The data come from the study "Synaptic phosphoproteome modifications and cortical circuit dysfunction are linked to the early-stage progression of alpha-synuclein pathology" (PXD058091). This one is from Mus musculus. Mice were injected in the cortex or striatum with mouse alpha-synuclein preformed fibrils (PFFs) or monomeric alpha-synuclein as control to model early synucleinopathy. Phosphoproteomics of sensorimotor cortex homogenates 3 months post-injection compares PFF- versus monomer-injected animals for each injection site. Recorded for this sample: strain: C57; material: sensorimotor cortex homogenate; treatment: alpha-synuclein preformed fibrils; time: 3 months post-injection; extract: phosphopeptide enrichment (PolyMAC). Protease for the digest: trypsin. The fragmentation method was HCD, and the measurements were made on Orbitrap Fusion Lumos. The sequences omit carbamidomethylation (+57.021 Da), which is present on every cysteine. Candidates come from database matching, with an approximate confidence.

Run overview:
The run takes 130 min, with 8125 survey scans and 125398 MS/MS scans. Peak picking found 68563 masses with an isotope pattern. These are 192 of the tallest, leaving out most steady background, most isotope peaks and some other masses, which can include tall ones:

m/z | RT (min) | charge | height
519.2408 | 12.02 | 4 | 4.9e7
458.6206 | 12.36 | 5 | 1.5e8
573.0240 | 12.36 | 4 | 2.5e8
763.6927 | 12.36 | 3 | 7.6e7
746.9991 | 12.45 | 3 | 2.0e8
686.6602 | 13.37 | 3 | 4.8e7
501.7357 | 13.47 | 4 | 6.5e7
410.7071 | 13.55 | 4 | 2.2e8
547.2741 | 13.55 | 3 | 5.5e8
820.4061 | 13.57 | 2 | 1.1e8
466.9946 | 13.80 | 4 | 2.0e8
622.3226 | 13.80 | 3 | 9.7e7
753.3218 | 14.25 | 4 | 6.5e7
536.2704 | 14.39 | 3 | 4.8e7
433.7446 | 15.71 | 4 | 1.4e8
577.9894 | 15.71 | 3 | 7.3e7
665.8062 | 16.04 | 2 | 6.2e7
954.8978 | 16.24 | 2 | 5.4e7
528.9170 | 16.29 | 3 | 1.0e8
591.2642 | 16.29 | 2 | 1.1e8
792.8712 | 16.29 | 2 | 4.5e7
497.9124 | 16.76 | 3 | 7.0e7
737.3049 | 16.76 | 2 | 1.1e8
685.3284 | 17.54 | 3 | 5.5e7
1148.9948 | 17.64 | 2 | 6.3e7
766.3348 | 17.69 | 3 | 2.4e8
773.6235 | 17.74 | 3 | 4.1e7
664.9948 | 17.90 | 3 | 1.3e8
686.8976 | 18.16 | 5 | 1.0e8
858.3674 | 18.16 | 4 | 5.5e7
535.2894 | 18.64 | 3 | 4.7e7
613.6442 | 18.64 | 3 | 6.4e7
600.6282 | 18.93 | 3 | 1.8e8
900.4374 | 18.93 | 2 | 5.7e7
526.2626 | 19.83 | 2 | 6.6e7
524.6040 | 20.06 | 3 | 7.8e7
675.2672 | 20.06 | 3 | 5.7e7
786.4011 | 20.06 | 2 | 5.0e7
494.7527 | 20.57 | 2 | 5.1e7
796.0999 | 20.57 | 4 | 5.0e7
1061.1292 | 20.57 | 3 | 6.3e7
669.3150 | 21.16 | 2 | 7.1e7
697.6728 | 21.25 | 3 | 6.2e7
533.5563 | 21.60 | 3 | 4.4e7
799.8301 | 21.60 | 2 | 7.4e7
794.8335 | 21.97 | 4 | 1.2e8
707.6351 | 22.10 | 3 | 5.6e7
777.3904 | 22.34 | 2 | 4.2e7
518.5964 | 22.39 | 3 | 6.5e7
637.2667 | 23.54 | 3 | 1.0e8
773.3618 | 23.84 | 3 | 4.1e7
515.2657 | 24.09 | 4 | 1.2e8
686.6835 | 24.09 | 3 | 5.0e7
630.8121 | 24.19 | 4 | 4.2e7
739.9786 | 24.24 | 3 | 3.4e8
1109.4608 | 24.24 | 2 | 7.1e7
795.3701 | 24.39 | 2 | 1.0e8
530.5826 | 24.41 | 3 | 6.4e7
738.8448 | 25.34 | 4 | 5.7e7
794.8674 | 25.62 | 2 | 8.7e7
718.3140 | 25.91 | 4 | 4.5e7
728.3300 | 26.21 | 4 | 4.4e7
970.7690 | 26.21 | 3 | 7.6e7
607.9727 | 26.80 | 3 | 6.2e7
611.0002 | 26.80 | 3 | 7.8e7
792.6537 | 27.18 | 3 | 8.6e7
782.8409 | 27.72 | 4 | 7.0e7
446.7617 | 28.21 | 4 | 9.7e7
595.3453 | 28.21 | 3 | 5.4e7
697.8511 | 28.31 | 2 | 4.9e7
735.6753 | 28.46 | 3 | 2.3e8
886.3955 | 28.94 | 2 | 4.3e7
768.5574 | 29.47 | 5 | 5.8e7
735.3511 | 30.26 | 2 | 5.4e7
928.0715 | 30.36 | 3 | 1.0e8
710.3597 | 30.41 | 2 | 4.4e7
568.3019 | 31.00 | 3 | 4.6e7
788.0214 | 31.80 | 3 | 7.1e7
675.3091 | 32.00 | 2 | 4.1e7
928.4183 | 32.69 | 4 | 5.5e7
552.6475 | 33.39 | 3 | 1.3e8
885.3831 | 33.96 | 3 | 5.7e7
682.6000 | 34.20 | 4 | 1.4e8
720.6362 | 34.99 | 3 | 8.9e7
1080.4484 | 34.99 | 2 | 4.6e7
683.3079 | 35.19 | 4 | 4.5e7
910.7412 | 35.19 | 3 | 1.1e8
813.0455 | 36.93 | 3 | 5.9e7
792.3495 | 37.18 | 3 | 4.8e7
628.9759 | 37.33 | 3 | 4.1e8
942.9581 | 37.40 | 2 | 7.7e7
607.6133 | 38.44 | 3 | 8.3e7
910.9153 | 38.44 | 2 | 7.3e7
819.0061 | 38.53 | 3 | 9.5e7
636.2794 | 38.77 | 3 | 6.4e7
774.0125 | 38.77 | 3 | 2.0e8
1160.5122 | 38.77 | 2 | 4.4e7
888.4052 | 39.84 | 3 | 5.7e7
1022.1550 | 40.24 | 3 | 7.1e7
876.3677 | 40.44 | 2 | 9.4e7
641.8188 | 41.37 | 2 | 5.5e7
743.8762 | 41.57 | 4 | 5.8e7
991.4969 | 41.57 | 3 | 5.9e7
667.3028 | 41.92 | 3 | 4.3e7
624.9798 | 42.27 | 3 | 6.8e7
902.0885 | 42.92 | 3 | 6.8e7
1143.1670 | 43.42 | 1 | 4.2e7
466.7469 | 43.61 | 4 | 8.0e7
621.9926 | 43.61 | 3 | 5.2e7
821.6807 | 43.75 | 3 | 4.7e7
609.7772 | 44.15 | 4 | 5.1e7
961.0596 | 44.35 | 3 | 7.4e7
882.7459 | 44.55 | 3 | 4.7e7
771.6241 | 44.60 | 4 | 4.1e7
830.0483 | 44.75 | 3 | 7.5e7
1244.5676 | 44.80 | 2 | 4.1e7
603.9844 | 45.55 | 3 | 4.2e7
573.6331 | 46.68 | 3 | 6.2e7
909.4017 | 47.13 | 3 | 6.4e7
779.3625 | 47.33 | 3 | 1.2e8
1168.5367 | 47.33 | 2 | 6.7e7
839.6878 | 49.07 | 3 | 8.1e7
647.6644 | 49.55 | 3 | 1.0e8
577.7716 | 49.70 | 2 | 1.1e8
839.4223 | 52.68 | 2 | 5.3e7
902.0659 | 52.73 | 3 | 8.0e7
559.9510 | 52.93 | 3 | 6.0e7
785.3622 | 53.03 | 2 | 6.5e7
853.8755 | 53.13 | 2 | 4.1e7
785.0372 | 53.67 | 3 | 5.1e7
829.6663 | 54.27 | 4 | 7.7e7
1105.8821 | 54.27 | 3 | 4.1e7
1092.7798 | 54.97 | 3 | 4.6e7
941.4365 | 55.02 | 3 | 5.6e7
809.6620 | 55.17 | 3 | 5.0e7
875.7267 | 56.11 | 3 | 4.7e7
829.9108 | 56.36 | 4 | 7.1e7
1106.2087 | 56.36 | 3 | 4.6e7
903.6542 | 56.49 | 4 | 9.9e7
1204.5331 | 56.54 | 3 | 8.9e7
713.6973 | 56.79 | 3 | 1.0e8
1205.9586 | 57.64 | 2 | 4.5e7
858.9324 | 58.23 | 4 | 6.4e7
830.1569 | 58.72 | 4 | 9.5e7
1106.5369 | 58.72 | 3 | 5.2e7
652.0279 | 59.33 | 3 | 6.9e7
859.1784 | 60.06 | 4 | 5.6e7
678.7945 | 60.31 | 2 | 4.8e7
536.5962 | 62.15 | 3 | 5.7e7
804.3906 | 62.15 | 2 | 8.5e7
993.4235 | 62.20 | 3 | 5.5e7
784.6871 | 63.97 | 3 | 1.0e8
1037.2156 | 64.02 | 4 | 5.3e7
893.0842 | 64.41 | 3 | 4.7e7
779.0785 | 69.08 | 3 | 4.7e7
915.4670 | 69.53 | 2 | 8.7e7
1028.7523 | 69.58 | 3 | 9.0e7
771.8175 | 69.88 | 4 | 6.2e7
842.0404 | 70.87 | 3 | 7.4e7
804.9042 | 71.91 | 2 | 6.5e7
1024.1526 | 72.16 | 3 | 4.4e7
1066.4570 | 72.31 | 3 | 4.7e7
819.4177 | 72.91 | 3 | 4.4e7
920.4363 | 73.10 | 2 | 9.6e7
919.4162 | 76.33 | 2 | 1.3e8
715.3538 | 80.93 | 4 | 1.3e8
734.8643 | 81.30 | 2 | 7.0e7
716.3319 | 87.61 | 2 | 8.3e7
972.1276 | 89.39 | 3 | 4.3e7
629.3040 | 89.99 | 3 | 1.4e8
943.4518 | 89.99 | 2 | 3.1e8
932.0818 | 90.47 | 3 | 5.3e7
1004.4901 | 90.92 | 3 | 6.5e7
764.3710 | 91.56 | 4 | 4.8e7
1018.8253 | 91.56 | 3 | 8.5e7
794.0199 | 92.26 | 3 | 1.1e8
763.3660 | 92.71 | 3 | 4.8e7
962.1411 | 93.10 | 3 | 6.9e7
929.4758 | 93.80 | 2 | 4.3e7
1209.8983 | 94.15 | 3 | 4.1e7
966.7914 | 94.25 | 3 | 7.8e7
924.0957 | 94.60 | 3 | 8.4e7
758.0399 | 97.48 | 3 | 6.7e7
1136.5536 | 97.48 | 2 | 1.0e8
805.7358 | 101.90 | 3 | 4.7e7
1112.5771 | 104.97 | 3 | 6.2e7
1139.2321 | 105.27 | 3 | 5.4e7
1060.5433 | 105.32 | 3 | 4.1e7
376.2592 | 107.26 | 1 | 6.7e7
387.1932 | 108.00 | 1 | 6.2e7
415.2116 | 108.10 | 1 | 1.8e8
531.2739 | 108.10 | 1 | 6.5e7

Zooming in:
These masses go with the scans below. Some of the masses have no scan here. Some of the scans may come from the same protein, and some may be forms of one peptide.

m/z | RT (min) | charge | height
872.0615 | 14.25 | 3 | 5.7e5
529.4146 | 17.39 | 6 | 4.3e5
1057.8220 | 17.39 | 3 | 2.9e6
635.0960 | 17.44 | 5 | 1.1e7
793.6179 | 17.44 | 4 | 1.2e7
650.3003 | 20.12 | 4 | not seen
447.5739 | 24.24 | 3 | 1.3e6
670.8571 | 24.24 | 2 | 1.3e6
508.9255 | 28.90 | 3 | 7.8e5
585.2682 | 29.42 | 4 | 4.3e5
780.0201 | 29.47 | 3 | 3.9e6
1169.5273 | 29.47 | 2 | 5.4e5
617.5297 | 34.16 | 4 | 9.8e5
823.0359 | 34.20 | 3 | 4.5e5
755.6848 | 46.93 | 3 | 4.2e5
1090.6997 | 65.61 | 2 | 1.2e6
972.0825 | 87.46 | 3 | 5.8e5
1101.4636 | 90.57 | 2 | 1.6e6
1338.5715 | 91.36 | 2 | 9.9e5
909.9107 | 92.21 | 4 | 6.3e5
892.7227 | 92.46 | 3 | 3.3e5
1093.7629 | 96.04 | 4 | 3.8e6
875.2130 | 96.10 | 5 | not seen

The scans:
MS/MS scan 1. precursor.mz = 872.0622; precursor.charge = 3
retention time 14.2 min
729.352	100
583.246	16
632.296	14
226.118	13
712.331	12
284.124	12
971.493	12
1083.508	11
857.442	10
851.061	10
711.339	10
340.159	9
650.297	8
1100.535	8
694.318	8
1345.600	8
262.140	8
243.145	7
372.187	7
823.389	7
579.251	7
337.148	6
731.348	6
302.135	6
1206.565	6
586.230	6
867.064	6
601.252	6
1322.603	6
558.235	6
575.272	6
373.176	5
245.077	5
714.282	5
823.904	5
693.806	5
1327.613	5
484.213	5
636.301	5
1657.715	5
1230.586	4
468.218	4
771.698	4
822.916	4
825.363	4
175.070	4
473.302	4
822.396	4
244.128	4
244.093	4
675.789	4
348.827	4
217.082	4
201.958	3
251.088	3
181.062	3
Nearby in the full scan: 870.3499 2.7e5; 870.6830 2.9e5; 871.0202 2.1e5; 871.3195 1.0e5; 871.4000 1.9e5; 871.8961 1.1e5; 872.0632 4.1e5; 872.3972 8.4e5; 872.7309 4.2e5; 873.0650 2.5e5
Interpreted peaks:
| m/z | ion |
|---|---|
| 262.140 | y2 |
| 575.272 | y5 |
| 632.296 | y6 |
| 729.352 | y7 |
| 857.442 | y8 |
| 971.493 | y9 |
| 1100.535 | y10 |
| 1083.508 | y19 2+ |
| 1206.565 | y21 2+ |
| 302.135 | b3 |
| 586.230 | b5 |
| 714.282 | b6 |
| 579.251 | b10 2+ |
| 244.128 | y2-H2O |
| 372.187 | y3-H2O |
| 373.176 | y3-NH3 |
| 711.339 | y7-H2O |
| 712.331 | y7-NH3 |
| 284.124 | b3-H2O |
| 825.363 | b7-NH3 |
| 175.070 | a2 |
| 558.235 | a5 |
| 217.082 | DE-CO internal |
| 243.145 | NK internal |
| 244.093 | EN internal |
| 245.077 | DE internal |
| 468.218 | PGGQQ internal |
| 583.246 | PGGQQD internal |
Matches:
1) DSVM(+15.99)HQKDEALDEENKPGGQQDK: 0.99
Protein: Microtubule-associated protein 1A (Map1a, Q9QYR6)

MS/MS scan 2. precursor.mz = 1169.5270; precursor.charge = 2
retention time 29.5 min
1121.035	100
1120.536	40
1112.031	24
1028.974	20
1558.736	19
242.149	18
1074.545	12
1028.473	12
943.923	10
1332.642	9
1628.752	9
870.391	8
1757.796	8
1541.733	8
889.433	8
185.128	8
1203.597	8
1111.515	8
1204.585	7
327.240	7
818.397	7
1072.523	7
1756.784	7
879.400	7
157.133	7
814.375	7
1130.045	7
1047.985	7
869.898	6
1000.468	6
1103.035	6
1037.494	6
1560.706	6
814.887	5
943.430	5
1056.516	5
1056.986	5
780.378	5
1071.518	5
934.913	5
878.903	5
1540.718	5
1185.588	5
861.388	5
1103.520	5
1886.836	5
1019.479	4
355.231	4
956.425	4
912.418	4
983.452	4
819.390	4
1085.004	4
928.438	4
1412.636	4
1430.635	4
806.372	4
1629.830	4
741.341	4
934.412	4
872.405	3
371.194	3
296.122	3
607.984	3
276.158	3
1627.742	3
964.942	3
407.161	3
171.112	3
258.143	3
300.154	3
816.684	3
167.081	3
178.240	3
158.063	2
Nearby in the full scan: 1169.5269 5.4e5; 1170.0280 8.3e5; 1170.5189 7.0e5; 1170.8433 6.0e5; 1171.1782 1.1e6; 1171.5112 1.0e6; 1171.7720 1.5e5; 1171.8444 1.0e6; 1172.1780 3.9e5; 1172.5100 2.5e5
Interpreted peaks:
| m/z | ion |
|---|---|
| 276.158 | y2 |
| 818.397 | y6 |
| 889.433 | y7 |
| 1074.545 | y9 |
| 1203.597 | y10 |
| 1332.642 | y11 |
| 1558.736 | y13 |
| 185.128 | b2 |
| 242.149 | b3 |
| 355.231 | b4 |
| 258.143 | y2-H2O |
| 872.405 | y7-NH3 |
| 1185.588 | y10-H2O |
| 1540.718 | y13-H2O |
| 1541.733 | y13-NH3 |
| 1627.742 | y14-H3PO4 |
| 814.375 | y14-H3PO4 2+ |
| 1756.784 | y15-H3PO4 |
| 878.903 | y15-H3PO4 2+ |
| 943.430 | y16-H3PO4 2+ |
| 1028.473 | y18-H3PO4 2+ |
| 1085.004 | y19-H3PO4 2+ |
| 1037.494 | b10-H3PO4 |
| 157.133 | a2 |
| 327.240 | a4 |
| 1120.536 | parent-H3PO4 2+ |
| 300.154 | GLE internal |
| 879.400 | y15-H3PO4 2+ 13C |
| 943.923 | y16-H3PO4 2+ 13C |
| 1028.974 | y18-H3PO4 2+ 13C |
| 1121.035 | parent-H3PO4 2+ 13C |
| 1757.796 | y15-H3PO4 13C |
Matches:
1) ALGLEES(+79.97)PEEEGKAREQEEK: 0.99
Protein: Microtubule-associated protein 1A (Map1a, Q9QYR6)

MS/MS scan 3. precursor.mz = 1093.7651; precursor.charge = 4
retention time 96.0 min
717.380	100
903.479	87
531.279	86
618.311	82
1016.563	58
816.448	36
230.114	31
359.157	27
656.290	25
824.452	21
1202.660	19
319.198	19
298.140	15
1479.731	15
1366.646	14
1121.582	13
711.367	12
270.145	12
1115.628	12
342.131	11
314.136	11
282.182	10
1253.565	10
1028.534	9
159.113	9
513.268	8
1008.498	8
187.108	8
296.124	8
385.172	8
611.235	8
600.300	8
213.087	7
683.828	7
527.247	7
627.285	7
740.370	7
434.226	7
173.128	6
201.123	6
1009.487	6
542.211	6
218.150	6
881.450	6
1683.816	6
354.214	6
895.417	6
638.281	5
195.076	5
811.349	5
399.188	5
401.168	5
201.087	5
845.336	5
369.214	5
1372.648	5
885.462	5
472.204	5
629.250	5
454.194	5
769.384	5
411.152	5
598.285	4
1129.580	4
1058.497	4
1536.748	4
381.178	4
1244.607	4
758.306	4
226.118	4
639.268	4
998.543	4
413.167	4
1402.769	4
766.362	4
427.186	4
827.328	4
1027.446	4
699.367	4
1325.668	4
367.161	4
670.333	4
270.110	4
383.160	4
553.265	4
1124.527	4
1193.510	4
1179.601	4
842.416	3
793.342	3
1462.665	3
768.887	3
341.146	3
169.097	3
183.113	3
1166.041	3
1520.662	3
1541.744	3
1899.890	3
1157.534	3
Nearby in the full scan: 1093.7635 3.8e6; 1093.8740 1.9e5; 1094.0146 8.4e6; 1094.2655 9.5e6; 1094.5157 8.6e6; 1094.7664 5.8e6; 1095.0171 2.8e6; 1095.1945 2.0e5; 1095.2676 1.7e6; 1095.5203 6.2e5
Interpreted peaks:
| m/z | ion |
|---|---|
| 218.150 | y2 |
| 319.198 | y3 |
| 434.226 | y4 |
| 531.279 | y5 |
| 618.311 | y6 |
| 717.380 | y7 |
| 816.448 | y8 |
| 903.479 | y9 |
| 1016.563 | y10 |
| 1115.628 | y11 |
| 1202.660 | y12 |
| 1402.769 | y14 |
| 230.114 | b2 |
| 359.157 | b3 |
| 527.247 | b5 |
| 656.290 | b6 |
| 1009.487 | b9 |
| 1124.527 | b10 |
| 1253.565 | b11 |
| 627.285 | b11 2+ |
| 1366.646 | b12 |
| 683.828 | b12 2+ |
| 1479.731 | b13 |
| 740.370 | b13 2+ |
| 1536.748 | b14 |
| 768.887 | b14 2+ |
| 1683.816 | b15 |
| 842.416 | b15 2+ |
| 1899.890 | b17 |
| 201.123 | y2-NH3 |
| 513.268 | y5-H2O |
| 600.300 | y6-H2O |
| 699.367 | y7-H2O |
| 885.462 | y9-H2O |
| 998.543 | y10-H2O |
| 213.087 | b2-NH3 |
| 341.146 | b3-H2O |
| 342.131 | b3-NH3 |
| 638.281 | b6-H2O |
| 639.268 | b6-NH3 |
| 1166.041 | b21-H3PO4 2+ |
| 159.113 | SV-CO internal |
| 169.097 | PA internal |
| 187.108 | SV internal |
| 201.087 | AE internal |
| 226.118 | PQ internal |
| 296.124 | PDT-H2O internal |
| 298.140 | EPA internal |
| 314.136 | PDT internal |
| 354.214 | PQK internal |
| 385.172 | PDTA internal |
| 399.188 | VSPD internal |
| 401.168 | SPDT internal |
| 413.167 | PEDA internal |
| 542.211 | PEDAE internal |
| 598.285 | PQKDE internal |
| 711.367 | PQKDEL internal |
| 769.384 | b14 2+ 13C |
Matches:
1) TQEPAEPQKDELLGFTDQSFS(+79.97)PEDAESLSVLSVVSPDTAK: 0.65
2) TQEPAEPQKDELLGFTDQS(+79.97)FSPEDAESLSVLSVVSPDTAK: 0.30
Same sequence; the site is what is uncertain.
Protein: Microtubule-associated protein 1A (Map1a, Q9QYR6)

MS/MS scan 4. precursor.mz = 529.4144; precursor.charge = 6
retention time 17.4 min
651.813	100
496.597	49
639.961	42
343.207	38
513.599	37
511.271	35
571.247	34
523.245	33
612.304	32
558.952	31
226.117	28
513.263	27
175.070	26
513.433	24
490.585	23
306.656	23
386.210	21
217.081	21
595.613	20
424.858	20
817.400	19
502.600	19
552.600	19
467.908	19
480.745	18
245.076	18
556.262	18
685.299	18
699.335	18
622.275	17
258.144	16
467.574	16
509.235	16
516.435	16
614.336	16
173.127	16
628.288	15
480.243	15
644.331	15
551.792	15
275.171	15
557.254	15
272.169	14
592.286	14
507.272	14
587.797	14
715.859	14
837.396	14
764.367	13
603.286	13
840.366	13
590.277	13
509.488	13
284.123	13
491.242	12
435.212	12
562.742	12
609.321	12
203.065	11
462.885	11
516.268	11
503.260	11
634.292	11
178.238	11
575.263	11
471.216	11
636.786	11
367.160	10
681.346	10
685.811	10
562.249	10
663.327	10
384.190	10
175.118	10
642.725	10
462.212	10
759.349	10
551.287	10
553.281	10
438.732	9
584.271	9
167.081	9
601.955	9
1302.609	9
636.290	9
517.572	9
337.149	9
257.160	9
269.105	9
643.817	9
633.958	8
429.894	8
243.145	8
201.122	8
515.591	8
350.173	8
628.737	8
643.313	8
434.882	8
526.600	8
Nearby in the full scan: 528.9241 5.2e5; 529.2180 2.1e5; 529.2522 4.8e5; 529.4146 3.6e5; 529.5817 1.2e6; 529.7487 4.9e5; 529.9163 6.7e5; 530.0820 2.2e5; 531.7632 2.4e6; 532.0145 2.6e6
Interpreted peaks:
| m/z | ion |
|---|---|
| 275.171 | y2 |
| 491.242 | y4 |
| 592.286 | y5 |
| 603.286 | y11 2+ |
| 1302.609 | y12 |
| 651.813 | y12 2+ |
| 434.882 | y12 3+ |
| 715.859 | y13 2+ |
| 515.591 | y14 3+ |
| 837.396 | y15 2+ |
| 639.961 | y17 3+ |
| 203.065 | b2 |
| 471.216 | b8 2+ |
| 571.247 | b10 2+ |
| 685.299 | b12 2+ |
| 257.160 | y2-H2O |
| 258.144 | y2-NH3 |
| 575.263 | y5-NH3 |
| 817.400 | y7-H2O |
| 643.313 | y12-NH3 2+ |
| 764.367 | y14-NH3 2+ |
| 284.123 | b3-H2O |
| 562.249 | b10-H2O 2+ |
| 562.742 | b10-NH3 2+ |
| 175.070 | a2 |
| 643.817 | y12-NH3 2+ 13C |
Matches:
1) DSVMHQKDEALDEENKPGGQQDKTSEQK: 0.90
Protein: Microtubule-associated protein 1A (Map1a, Q9QYR6)

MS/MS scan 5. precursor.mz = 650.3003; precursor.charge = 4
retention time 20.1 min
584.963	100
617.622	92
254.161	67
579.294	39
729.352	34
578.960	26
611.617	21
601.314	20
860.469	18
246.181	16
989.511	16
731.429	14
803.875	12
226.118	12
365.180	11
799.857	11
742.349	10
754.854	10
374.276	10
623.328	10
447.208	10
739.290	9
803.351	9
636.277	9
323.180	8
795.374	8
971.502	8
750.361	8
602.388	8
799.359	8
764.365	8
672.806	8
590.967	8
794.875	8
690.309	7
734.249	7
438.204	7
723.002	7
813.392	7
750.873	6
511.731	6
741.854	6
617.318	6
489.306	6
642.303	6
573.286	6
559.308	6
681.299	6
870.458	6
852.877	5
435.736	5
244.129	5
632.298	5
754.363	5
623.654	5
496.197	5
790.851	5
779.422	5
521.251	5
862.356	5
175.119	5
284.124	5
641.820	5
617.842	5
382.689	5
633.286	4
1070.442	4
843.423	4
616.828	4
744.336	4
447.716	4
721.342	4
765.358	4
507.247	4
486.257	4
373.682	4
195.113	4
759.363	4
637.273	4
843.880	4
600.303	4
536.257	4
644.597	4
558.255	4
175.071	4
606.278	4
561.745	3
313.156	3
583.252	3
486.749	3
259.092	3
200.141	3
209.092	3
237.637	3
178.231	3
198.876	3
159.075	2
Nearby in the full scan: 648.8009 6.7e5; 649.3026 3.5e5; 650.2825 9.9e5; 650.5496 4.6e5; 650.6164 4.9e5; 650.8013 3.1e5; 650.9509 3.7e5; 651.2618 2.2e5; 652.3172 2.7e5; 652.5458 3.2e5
Relative to scan 1, this peptide measures about 15.99 Da lighter. Shared peaks include scan 1's y6, y7 and y9.
Interpreted peaks:
| m/z | ion |
|---|---|
| 632.298 | y6 |
| 729.352 | y7 |
| 365.180 | y7 2+ |
| 971.502 | y9 |
| 486.257 | y9 2+ |
| 672.806 | y12 2+ |
| 1070.442 | b9 |
| 244.129 | y2-H2O |
| 558.255 | y5-NH3 |
| 606.278 | y11-H2O 2+ |
| 284.124 | b3-H2O |
| 862.356 | b15-H2O 2+ |
| 175.071 | a2 |
Matches:
1) DSVMHQKDEALDEENKPGGQQDK: 0.60
2) another sequence or form: 0.40
Protein: Microtubule-associated protein 1A (Map1a, Q9QYR6), if the peptide is right

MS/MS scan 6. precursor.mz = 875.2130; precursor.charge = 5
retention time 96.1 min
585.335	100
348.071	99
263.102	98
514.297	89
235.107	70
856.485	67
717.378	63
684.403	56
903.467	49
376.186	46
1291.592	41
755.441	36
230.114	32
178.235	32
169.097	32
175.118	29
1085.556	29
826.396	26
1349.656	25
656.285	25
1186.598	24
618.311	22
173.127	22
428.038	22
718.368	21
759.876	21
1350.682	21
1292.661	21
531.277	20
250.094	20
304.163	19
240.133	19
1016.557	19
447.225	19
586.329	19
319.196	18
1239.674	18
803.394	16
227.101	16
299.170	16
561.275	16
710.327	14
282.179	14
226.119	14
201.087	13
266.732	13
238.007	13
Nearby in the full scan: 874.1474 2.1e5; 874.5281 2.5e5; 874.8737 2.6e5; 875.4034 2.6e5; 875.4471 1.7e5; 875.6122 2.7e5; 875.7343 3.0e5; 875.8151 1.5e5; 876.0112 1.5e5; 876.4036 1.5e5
Interpreted peaks:
| m/z | ion |
|---|---|
| 319.196 | y3 |
| 531.277 | y5 |
| 618.311 | y6 |
| 717.378 | y7 |
| 903.467 | y9 |
| 1016.557 | y10 |
| 230.114 | b2 |
| 656.285 | b6 |
| 759.876 | b14-H2O 2+ |
Matches:
1) TQEPAEPQKDELLGFTDQSFS(+79.97)PEDAESLSVLSVVSPDTAK: 0.25
2) TQEPAEPQKDELLGFTDQSFSPEDAESLS(+79.97)VLSVVSPDTAK: 0.15
3) TQEPAEPQKDELLGFTDQSFSPEDAES(+79.97)LSVLSVVSPDTAK: 0.10
4) TQEPAEPQKDELLGFTDQS(+79.97)FSPEDAESLSVLSVVSPDTAK: 0.05
5) another sequence or form: 0.45
Same sequence; the site is what is uncertain.
Protein: Microtubule-associated protein 1A (Map1a, Q9QYR6), if the peptide is right

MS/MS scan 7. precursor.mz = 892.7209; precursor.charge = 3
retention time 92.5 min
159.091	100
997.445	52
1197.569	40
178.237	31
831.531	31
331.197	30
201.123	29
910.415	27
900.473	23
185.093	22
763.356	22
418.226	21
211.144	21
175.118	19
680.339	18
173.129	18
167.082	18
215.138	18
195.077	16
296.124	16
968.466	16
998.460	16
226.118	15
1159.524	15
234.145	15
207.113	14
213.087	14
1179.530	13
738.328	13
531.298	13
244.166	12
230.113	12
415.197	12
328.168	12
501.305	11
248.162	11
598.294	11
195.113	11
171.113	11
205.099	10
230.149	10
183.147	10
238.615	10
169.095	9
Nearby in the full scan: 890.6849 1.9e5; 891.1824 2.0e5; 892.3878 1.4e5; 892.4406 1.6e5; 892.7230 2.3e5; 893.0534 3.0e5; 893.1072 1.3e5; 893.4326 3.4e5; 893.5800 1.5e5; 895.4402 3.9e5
Interpreted peaks:
| m/z | ion |
|---|---|
| 234.145 | y2 |
| 331.197 | y3 |
| 418.226 | y4 |
| 910.415 | y8 |
| 997.445 | y9 |
| 1197.569 | y11 |
| 415.197 | b3 |
| 201.123 | a2 |
| 167.082 | SP-H2O internal |
| 185.093 | SP internal |
| 230.113 | TQ internal |
| 328.168 | PMV internal |
| 159.091 | imm W |
Matches:
1) DLWPMVS(+79.97)PEDTQSLSFSEESPSK: 0.85
2) another sequence or form: 0.15
Protein: Microtubule-associated protein 1A (Map1a, Q9QYR6)

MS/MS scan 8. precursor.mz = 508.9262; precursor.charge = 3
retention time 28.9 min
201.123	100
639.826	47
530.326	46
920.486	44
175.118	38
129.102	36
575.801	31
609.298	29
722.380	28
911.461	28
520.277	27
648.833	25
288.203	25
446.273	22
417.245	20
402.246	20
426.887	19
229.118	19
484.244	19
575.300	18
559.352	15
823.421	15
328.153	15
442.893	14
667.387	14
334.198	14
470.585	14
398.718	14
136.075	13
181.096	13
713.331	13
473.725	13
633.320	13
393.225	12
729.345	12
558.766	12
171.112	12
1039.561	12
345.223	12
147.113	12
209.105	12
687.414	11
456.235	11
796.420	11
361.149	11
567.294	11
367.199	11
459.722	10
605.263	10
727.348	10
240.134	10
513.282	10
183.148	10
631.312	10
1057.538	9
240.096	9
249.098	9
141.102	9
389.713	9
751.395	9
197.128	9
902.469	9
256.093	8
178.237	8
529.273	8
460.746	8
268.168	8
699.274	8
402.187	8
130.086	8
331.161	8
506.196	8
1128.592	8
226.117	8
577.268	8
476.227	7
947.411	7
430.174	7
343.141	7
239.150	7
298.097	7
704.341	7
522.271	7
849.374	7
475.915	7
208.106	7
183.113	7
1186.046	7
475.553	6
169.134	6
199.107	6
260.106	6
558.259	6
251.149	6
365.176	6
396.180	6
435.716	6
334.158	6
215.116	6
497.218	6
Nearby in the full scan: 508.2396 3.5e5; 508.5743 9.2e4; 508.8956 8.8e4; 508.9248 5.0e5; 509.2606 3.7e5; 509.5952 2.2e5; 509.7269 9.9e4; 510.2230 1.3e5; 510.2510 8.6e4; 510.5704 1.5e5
Interpreted peaks:
| m/z | ion |
|---|---|
| 175.118 | y1 |
| 288.203 | y2 |
| 417.245 | y3 |
| 530.326 | y4 |
| 667.387 | y5 |
| 334.198 | y5 2+ |
| 796.420 | y6 |
| 398.718 | y6 2+ |
| 911.461 | y7 |
| 456.235 | y7 2+ |
| 1039.561 | y8 |
| 520.277 | y8 2+ |
| 648.833 | y10 2+ |
| 470.585 | y11 3+ |
| 229.118 | b2 |
| 729.345 | b6 |
| 365.176 | b6 2+ |
| 389.713 | y6-H2O 2+ |
| 575.300 | y9-H2O 2+ |
| 575.801 | y9-NH3 2+ |
| 639.826 | y10-H2O 2+ |
| 201.123 | a2 |
Matches:
1) DLEQKDEHLELR: 0.99
Protein: Microtubule-associated protein 1A (Map1a, Q9QYR6)
Probably co-isolated: VCHAHPTLSEAFR, charge 3, m/z 508.92; its peaks: b2 260.106, y3 393.225, b5 605.263, y5 609.298, y6 722.380, y8 920.486, y9 1057.538

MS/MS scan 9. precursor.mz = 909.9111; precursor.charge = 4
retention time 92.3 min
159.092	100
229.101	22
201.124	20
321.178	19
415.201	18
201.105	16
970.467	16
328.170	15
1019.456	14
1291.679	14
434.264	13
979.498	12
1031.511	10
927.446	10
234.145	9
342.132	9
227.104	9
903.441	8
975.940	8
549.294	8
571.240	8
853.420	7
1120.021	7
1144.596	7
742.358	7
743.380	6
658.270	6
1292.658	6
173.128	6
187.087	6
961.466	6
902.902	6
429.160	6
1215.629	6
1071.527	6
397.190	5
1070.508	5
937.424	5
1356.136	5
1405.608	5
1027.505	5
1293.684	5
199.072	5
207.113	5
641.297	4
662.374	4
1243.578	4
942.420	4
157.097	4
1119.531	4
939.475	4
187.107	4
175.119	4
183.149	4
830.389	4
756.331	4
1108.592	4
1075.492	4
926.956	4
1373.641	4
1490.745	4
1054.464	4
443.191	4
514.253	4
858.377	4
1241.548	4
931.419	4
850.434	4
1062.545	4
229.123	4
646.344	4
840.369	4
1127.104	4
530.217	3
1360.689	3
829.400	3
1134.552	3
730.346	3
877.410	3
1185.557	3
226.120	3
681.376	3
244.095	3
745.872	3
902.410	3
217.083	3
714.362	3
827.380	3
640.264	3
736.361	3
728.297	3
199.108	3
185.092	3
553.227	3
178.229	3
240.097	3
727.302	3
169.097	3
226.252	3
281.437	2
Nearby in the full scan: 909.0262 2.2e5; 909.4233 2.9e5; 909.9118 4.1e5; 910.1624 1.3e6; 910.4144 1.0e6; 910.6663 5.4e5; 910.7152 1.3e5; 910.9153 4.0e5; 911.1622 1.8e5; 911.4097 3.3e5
Against scan 7, this peptide measures about 960.47 Da heavier. Shared peaks include that scan's b3 and y2. Shifted by that mass: that scan's y3 to 1291.679 (y12 here).
Interpreted peaks:
| m/z | ion |
|---|---|
| 234.145 | y2 |
| 321.178 | y3 |
| 434.264 | y4 |
| 549.294 | y5 |
| 662.374 | y6 |
| 979.498 | y9 |
| 1291.679 | y12 |
| 646.344 | y12 2+ |
| 902.410 | y16 2+ |
| 975.940 | y17 2+ |
| 1019.456 | y18 2+ |
| 1119.531 | y20 2+ |
| 229.123 | b2 |
| 415.201 | b3 |
| 742.358 | b6 |
| 829.400 | b7 |
| 1360.689 | y13-H3PO4 |
| 853.420 | y16-H3PO4 2+ |
| 926.956 | y17-H3PO4 2+ |
| 970.467 | y18-H3PO4 2+ |
| 1070.508 | y20-H3PO4 2+ |
| 1134.552 | y21-H3PO4 2+ |
| 397.190 | b3-H2O |
| 201.124 | a2 |
| 157.097 | SP-CO internal |
| 169.097 | VS-H2O internal |
| 185.092 | SP internal |
| 187.107 | VS internal |
| 199.072 | DT-H2O internal |
| 199.108 | PE-CO internal |
| 201.105 | PM-CO internal |
| 217.083 | DT internal |
| 227.104 | PE internal |
| 229.101 | PM internal |
| 328.170 | PMV internal |
| 342.132 | PED internal |
| 514.253 | WPMV internal |
| 571.240 | PEDTQ internal |
| 641.297 | PMVSPE internal |
| 658.270 | PEDTQS internal |
| 159.092 | imm W |
Matches:
1) DLWPMVSPEDTQSLSFSEES(+79.97)PSKETSLDISSK: 0.70
2) DLWPMVSPEDTQSLSFS(+79.97)EESPSKETSLDISSK: 0.30
Same sequence; the site is what is uncertain.
Protein: Microtubule-associated protein 1A (Map1a, Q9QYR6)

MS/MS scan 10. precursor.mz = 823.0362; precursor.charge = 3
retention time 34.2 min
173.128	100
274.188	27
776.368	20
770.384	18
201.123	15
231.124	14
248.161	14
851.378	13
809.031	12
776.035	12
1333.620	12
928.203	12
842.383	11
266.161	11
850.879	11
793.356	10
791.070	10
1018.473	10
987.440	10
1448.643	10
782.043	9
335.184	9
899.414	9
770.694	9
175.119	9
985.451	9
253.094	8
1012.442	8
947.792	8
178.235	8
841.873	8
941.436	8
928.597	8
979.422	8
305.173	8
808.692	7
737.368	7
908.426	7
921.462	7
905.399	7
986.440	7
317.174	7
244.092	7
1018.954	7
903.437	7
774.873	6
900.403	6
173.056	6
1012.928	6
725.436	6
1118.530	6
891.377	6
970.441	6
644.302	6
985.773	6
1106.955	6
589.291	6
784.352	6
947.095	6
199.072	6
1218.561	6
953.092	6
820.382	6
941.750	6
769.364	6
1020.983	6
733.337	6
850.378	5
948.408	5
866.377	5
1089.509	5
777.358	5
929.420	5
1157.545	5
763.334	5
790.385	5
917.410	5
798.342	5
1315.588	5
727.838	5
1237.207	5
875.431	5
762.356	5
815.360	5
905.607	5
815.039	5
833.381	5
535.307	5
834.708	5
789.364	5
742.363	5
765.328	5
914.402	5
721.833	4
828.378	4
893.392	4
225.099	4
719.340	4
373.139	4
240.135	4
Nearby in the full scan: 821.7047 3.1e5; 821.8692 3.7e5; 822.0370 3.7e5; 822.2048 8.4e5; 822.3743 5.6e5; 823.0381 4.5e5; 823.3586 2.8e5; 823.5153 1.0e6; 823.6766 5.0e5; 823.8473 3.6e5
Interpreted peaks:
| m/z | ion |
|---|---|
| 248.161 | y2 |
| 535.307 | y5 |
| 737.368 | y7 |
| 985.451 | y9 |
| 769.364 | y15 2+ |
| 266.161 | b2 |
| 987.440 | b9 |
| 815.360 | b15 2+ |
| 335.184 | b3-H3PO4 |
| 790.385 | parent-H3PO4 3+ |
Matches:
1) KHS(+79.97)PGEITGPGGHFM(+15.99)TSDSSLTK: 0.85
2) another sequence or form: 0.15
Protein: Microtubule-associated protein 1A (Map1a, Q9QYR6)

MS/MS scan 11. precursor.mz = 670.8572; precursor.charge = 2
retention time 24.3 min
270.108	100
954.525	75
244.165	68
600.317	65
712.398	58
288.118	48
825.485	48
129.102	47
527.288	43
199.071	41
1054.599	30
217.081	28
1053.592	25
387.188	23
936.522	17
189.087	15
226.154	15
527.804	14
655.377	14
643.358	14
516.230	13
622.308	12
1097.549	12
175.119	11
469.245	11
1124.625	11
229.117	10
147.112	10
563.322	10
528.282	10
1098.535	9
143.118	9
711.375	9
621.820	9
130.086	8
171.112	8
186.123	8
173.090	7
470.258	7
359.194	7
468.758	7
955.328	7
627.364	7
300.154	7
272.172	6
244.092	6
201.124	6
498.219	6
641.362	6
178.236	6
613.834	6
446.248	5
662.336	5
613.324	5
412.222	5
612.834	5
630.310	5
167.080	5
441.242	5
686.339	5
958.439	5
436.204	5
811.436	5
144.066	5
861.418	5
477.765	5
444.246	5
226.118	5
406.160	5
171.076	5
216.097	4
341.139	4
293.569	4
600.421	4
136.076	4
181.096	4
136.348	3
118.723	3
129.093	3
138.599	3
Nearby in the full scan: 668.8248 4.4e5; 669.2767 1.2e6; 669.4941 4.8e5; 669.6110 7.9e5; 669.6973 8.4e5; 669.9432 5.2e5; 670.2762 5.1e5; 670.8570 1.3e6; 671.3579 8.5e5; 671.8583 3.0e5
Interpreted peaks:
| m/z | ion |
|---|---|
| 147.112 | y1 |
| 244.165 | y2 |
| 470.258 | y4 |
| 527.288 | y5 |
| 655.377 | y6 |
| 712.398 | y7 |
| 825.485 | y8 |
| 954.525 | y9 |
| 477.765 | y9 2+ |
| 1053.592 | y10 |
| 1124.625 | y11 |
| 217.081 | b2 |
| 288.118 | b3 |
| 387.188 | b4 |
| 516.230 | b5 |
| 686.339 | b7 |
| 1097.549 | b11 |
| 129.102 | y1-H2O |
| 130.086 | y1-NH3 |
| 226.154 | y2-H2O |
| 936.522 | y9-H2O |
| 468.758 | y9-H2O 2+ |
| 199.071 | b2-H2O |
| 270.108 | b3-H2O |
| 498.219 | b5-H2O |
| 189.087 | a2 |
| 359.194 | a4 |
| 662.336 | parent-NH3 2+ |
| 143.118 | AV-CO internal |
| 171.112 | AV internal |
| 173.090 | TA internal |
| 186.123 | GK internal |
| 201.124 | VE-CO internal |
| 229.117 | VE internal |
| 300.154 | AVE internal |
| 412.222 | KGPE internal |
| 1054.599 | y10 13C |
Matches:
1) DTAVELGKGPEPK: 0.99
Protein: Microtubule-associated protein 1A (Map1a, Q9QYR6)

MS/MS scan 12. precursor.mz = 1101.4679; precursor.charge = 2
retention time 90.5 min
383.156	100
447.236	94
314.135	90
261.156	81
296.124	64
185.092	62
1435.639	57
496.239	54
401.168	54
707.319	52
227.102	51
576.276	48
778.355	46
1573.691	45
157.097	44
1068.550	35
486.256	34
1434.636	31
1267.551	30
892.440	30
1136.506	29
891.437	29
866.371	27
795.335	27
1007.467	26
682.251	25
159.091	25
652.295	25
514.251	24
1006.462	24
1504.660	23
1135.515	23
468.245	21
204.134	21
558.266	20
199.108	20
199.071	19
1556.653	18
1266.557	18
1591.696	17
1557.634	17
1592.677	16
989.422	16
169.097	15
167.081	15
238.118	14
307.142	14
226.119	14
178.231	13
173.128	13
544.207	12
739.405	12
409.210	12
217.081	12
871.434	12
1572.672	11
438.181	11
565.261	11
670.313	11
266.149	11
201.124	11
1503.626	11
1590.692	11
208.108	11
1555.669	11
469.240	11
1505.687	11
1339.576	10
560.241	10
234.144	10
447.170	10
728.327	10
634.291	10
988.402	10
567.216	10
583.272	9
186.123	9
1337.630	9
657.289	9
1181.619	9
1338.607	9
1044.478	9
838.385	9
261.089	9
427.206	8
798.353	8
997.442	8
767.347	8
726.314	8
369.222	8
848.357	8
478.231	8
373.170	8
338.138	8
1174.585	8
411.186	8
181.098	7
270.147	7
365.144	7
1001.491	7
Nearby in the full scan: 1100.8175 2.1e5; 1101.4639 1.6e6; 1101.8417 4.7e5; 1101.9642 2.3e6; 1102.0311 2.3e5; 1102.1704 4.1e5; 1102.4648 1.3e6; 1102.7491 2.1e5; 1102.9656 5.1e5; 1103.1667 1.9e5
Interpreted peaks:
| m/z | ion |
|---|---|
| 204.134 | y2 |
| 261.156 | y3 |
| 447.236 | y4 |
| 576.276 | y5 |
| 707.319 | y6 |
| 778.355 | y7 |
| 891.437 | y8 |
| 1006.462 | y9 |
| 1135.515 | y10 |
| 1266.557 | y11 |
| 1434.636 | y13 |
| 185.092 | b2 |
| 314.135 | b3 |
| 401.168 | b4 |
| 514.251 | b5 |
| 186.123 | y2-H2O |
| 558.266 | y5-H2O |
| 1590.692 | y15-H3PO4 |
| 167.081 | b2-H2O |
| 296.124 | b3-H2O |
| 383.156 | b4-H2O |
| 496.239 | b5-H2O |
| 583.272 | b6-H2O |
| 767.347 | b8-H3PO4 |
| 838.385 | b9-H3PO4 |
| 157.097 | a2 |
| 373.170 | a4 |
| 486.256 | a5 |
| 169.097 | PA internal |
| 173.128 | SL-CO internal |
| 199.071 | ES-H2O internal |
| 199.108 | PE-CO internal |
| 201.124 | SL internal |
| 217.081 | ES internal |
| 227.102 | PE internal |
| 261.089 | ME internal |
| 447.170 | MEW internal |
| 544.207 | PAMED internal |
| 657.289 | PAMEDL internal |
| 159.091 | imm W |
| 892.440 | y8 13C |
| 1007.467 | y9 13C |
| 1591.696 | y15-H3PO4 13C |
Matches:
1) SPESLSS(+79.97)PAMEDLAMEWGGK: 0.55
2) SPESLS(+79.97)SPAMEDLAMEWGGK: 0.35
Same sequence; the site is what is uncertain.
Protein: Microtubule-associated protein 1A (Map1a, Q9QYR6)

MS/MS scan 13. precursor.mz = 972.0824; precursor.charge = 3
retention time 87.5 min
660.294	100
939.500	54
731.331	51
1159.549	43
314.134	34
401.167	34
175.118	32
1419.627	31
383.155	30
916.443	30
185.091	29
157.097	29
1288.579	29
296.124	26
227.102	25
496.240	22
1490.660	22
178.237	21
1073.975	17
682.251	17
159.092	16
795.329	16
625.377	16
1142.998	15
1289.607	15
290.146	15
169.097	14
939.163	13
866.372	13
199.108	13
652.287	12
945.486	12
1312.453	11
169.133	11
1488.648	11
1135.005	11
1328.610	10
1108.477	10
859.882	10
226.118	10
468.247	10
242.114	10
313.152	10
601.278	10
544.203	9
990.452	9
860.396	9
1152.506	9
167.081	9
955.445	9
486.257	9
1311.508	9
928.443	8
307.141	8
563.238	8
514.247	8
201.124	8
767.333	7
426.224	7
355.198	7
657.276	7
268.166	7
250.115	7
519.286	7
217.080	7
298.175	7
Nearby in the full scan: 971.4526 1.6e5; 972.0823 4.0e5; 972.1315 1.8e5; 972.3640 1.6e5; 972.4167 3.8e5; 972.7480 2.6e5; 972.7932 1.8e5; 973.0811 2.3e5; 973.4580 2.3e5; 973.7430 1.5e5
Interpreted peaks:
| m/z | ion |
|---|---|
| 175.118 | y1 |
| 290.146 | y2 |
| 563.238 | y5 |
| 660.294 | y6 |
| 731.331 | y7 |
| 916.443 | y9 |
| 1159.549 | y11 |
| 1288.579 | y12 |
| 1419.627 | y13 |
| 1490.660 | y14 |
| 859.882 | y16 2+ |
| 1073.975 | y20 2+ |
| 185.091 | b2 |
| 314.134 | b3 |
| 401.167 | b4 |
| 514.247 | b5 |
| 601.278 | b6 |
| 955.445 | y10-H2O |
| 1108.477 | y21-H3PO4 2+ |
| 167.081 | b2-H2O |
| 296.124 | b3-H2O |
| 383.155 | b4-H2O |
| 496.240 | b5-H2O |
| 157.097 | a2 |
| 486.257 | a5 |
| 169.097 | PA internal |
| 199.108 | PE-CO internal |
| 201.124 | SL internal |
| 217.080 | ES internal |
| 226.118 | APG internal |
| 227.102 | PE internal |
| 242.114 | PGS internal |
| 313.152 | APGS internal |
| 544.203 | PAMED internal |
| 159.092 | imm W |
Matches:
1) SPESLSS(+79.97)PAMEDLAMEWGGKAPGSEDR: 0.98
Protein: Microtubule-associated protein 1A (Map1a, Q9QYR6)

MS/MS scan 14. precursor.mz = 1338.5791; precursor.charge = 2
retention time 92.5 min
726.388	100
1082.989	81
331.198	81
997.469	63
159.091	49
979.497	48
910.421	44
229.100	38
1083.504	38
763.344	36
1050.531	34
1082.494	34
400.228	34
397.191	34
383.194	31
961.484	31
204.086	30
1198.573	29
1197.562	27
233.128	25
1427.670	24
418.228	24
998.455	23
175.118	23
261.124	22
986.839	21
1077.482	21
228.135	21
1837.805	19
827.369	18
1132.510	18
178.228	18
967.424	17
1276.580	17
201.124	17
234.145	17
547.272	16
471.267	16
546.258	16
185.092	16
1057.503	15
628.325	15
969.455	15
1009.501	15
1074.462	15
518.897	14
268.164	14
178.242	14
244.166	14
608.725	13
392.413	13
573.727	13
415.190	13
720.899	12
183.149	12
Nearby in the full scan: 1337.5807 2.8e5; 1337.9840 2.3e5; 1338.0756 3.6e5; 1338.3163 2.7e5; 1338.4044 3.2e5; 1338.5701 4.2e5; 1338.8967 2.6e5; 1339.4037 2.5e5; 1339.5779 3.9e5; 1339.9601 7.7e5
The same neutral mass as scan 7, in a different charge state and at about the same time. The peaks in common include scan 7's b3, y2, y3, y4, y8 and y11.
Interpreted peaks:
| m/z | ion |
|---|---|
| 234.145 | y2 |
| 331.198 | y3 |
| 418.228 | y4 |
| 547.272 | y5 |
| 763.344 | y7 |
| 910.421 | y8 |
| 1197.562 | y11 |
| 415.190 | b3 |
| 827.369 | y15-NH3 2+ |
| 1082.494 | y20-H3PO4 2+ |
| 397.191 | b3-H2O |
| 201.124 | a2 |
| 159.091 | imm W |
| 1082.989 | y20-H3PO4 2+ 13C |
| 1198.573 | y11 13C |
Matches:
1) DLWPMVS(+79.97)PEDTQSLSFSEESPSK: 0.80
2) DLWPMVSPEDT(+79.97)QSLSFSEESPSK: 0.05
3) another sequence or form: 0.15
Same sequence; the site is what is uncertain.
Protein: Microtubule-associated protein 1A (Map1a, Q9QYR6)

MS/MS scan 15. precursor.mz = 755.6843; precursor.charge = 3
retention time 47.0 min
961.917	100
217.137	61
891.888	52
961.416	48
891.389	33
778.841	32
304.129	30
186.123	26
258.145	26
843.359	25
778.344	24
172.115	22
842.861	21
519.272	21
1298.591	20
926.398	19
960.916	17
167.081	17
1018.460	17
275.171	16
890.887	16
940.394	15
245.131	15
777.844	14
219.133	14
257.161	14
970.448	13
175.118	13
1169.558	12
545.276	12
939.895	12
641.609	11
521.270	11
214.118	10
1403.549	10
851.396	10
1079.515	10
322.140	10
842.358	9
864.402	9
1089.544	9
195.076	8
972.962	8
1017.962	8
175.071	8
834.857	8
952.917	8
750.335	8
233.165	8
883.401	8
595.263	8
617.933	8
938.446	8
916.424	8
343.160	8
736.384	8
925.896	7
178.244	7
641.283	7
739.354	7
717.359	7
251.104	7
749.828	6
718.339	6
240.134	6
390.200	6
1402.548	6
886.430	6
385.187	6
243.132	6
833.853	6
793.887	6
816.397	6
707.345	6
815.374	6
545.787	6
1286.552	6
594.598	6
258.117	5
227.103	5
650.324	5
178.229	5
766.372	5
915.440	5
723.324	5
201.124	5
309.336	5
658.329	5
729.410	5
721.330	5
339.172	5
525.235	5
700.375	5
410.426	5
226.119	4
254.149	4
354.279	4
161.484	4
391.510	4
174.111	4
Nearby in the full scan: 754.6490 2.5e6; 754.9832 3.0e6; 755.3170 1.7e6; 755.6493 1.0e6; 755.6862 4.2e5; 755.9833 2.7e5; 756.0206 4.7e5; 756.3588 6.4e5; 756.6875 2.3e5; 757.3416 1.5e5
Interpreted peaks:
| m/z | ion |
|---|---|
| 275.171 | y2 |
| 390.200 | y3 |
| 864.402 | y7 |
| 1089.544 | y9 |
| 545.276 | y9 2+ |
| 793.887 | y13 2+ |
| 851.396 | y14 2+ |
| 175.071 | b2 |
| 322.140 | b3 |
| 257.161 | y2-H2O |
| 258.145 | y2-NH3 |
| 717.359 | y6-H2O |
| 718.339 | y6-NH3 |
| 721.330 | y12-NH3 2+ |
| 304.129 | b3-H2O |
Matches:
1) SSFLEDKSTT(+79.97)PKEMTLDQK: 0.60
2) SSFLEDKS(+79.97)TTPKEMTLDQK: 0.20
3) SSFLEDKST(+79.97)TPKEMTLDQK: 0.10
Same sequence; the site is what is uncertain.
Protein: Microtubule-associated protein 1A (Map1a, Q9QYR6)

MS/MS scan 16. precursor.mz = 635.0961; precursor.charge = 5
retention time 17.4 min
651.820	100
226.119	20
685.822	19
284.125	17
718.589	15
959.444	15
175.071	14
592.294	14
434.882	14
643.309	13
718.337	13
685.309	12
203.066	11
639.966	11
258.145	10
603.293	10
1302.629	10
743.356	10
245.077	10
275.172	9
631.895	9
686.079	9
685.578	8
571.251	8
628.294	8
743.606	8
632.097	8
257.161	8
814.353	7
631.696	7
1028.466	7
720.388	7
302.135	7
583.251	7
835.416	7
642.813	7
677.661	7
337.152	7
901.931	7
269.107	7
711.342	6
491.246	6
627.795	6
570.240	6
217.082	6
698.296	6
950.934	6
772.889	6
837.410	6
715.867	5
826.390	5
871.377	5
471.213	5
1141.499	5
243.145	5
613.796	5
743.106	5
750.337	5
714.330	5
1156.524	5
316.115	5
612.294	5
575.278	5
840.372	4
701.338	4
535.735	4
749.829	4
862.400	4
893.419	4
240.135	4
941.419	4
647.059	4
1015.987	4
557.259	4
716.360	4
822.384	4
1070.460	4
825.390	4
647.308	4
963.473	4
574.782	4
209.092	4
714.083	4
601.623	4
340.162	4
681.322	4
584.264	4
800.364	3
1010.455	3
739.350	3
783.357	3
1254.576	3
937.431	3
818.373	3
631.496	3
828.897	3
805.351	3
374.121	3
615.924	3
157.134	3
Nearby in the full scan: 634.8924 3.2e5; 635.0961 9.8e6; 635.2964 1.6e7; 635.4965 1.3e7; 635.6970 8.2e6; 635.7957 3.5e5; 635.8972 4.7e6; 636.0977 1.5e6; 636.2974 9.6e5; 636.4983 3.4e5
Same neutral mass as scan 4, in a different charge state and at about the same time. Recurring here: scan 4's y5, y11 2+, y12, y12 2+, y12 3+, y13 2+, y15 2+ and y17 3+.
Interpreted peaks:
| m/z | ion |
|---|---|
| 275.172 | y2 |
| 491.246 | y4 |
| 592.294 | y5 |
| 720.388 | y6 |
| 835.416 | y7 |
| 963.473 | y8 |
| 574.782 | y10 2+ |
| 603.293 | y11 2+ |
| 1302.629 | y12 |
| 651.820 | y12 2+ |
| 434.882 | y12 3+ |
| 715.867 | y13 2+ |
| 772.889 | y14 2+ |
| 837.410 | y15 2+ |
| 901.931 | y16 2+ |
| 601.623 | y16 3+ |
| 959.444 | y17 2+ |
| 639.966 | y17 3+ |
| 1015.987 | y18 2+ |
| 677.661 | y18 3+ |
| 701.338 | y19 3+ |
| 825.390 | y22 3+ |
| 203.066 | b2 |
| 302.135 | b3 |
| 570.240 | b5 |
| 698.296 | b6 |
| 826.390 | b7 |
| 941.419 | b8 |
| 471.213 | b8 2+ |
| 1070.460 | b9 |
| 535.735 | b9 2+ |
| 1141.499 | b10 |
| 571.251 | b10 2+ |
| 1254.576 | b11 |
| 627.795 | b11 2+ |
| 685.309 | b12 2+ |
| 749.829 | b13 2+ |
| 814.353 | b14 2+ |
| 871.377 | b15 2+ |
| 257.161 | y2-H2O |
| 258.145 | y2-NH3 |
| 642.813 | y12-H2O 2+ |
| 643.309 | y12-NH3 2+ |
| 828.897 | y15-NH3 2+ |
| 893.419 | y16-NH3 2+ |
| 950.934 | y17-NH3 2+ |
| 284.125 | b3-H2O |
| 805.351 | b14-H2O 2+ |
| 175.071 | a2 |
| 631.496 | parent-H2O 5+ |
| 631.696 | parent-NH3 5+ |
| 217.082 | SE internal |
| 243.145 | NK internal |
| 245.077 | DE internal |
| 269.107 | MH internal |
| 316.115 | DEA internal |
| 340.162 | PGGQ internal |
| 374.121 | DEE internal |
| 583.251 | PGGQQD internal |
| 628.294 | b11 2+ 13C |
| 631.895 | parent-NH3 5+ 13C |
| 632.097 | parent-NH3 5+ 13C2 |
| 750.337 | b13 2+ 13C |
Matches:
1) DSVMHQKDEALDEENKPGGQQDKTSEQK: 0.99
Protein: Microtubule-associated protein 1A (Map1a, Q9QYR6)

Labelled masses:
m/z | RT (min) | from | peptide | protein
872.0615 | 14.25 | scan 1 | DSVM(+15.99)HQKDEALDEENKPGGQQDK | Map1a
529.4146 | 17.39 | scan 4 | DSVMHQKDEALDEENKPGGQQDKTSEQK | Map1a
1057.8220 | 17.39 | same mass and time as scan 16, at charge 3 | DSVMHQKDEALDEENKPGGQQDKTSEQK | Map1a
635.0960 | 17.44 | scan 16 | DSVMHQKDEALDEENKPGGQQDKTSEQK | Map1a
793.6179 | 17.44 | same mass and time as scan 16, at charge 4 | DSVMHQKDEALDEENKPGGQQDKTSEQK | Map1a
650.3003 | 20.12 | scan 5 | DSVMHQKDEALDEENKPGGQQDK (uncertain) | Map1a, if the peptide is right
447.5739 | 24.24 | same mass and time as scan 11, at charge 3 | DTAVELGKGPEPK | Map1a
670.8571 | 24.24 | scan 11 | DTAVELGKGPEPK | Map1a
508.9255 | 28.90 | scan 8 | DLEQKDEHLELR | Map1a
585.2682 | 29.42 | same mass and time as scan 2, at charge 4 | ALGLEES(+79.97)PEEEGKAREQEEK | Map1a
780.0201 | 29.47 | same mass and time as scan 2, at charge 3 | ALGLEES(+79.97)PEEEGKAREQEEK | Map1a
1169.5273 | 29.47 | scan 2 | ALGLEES(+79.97)PEEEGKAREQEEK | Map1a
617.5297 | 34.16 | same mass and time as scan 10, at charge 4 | KHS(+79.97)PGEITGPGGHFM(+15.99)TSDSSLTK | Map1a
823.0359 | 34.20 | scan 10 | KHS(+79.97)PGEITGPGGHFM(+15.99)TSDSSLTK | Map1a
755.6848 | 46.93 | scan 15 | SSFLEDKSTT(+79.97)PKEMTLDQK (site uncertain) | Map1a
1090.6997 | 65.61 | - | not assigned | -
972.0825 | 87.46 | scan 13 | SPESLSS(+79.97)PAMEDLAMEWGGKAPGSEDR | Map1a
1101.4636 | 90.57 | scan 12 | SPESLSS(+79.97)PAMEDLAMEWGGK (site uncertain) | Map1a
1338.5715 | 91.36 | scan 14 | DLWPMVS(+79.97)PEDTQSLSFSEESPSK (site uncertain) | Map1a
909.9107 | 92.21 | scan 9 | DLWPMVSPEDTQSLSFSEES(+79.97)PSKETSLDISSK (site uncertain) | Map1a
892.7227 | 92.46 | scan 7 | DLWPMVS(+79.97)PEDTQSLSFSEESPSK | Map1a
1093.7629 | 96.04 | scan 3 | TQEPAEPQKDELLGFTDQSFS(+79.97)PEDAESLSVLSVVSPDTAK (site uncertain) | Map1a
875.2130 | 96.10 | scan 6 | TQEPAEPQKDELLGFTDQSFS(+79.97)PEDAESLSVLSVVSPDTAK (only a guess) | Map1a, if the peptide is right

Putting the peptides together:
- Scans 1, 2, 3, 4, 7, 8, 9, 10, 11, 12, 13, 14, 15 and 16: 12 peptides of Microtubule-associated protein 1A (Map1a, Q9QYR6). These scans cover residues 1113-1152, 1171-1202, 1287-1336, 1369-1396, 1404-1416, 1458-1469, 1561-1579 and 1600-1619 of its 2776 residues. Scans 5 and 6 may belong here too.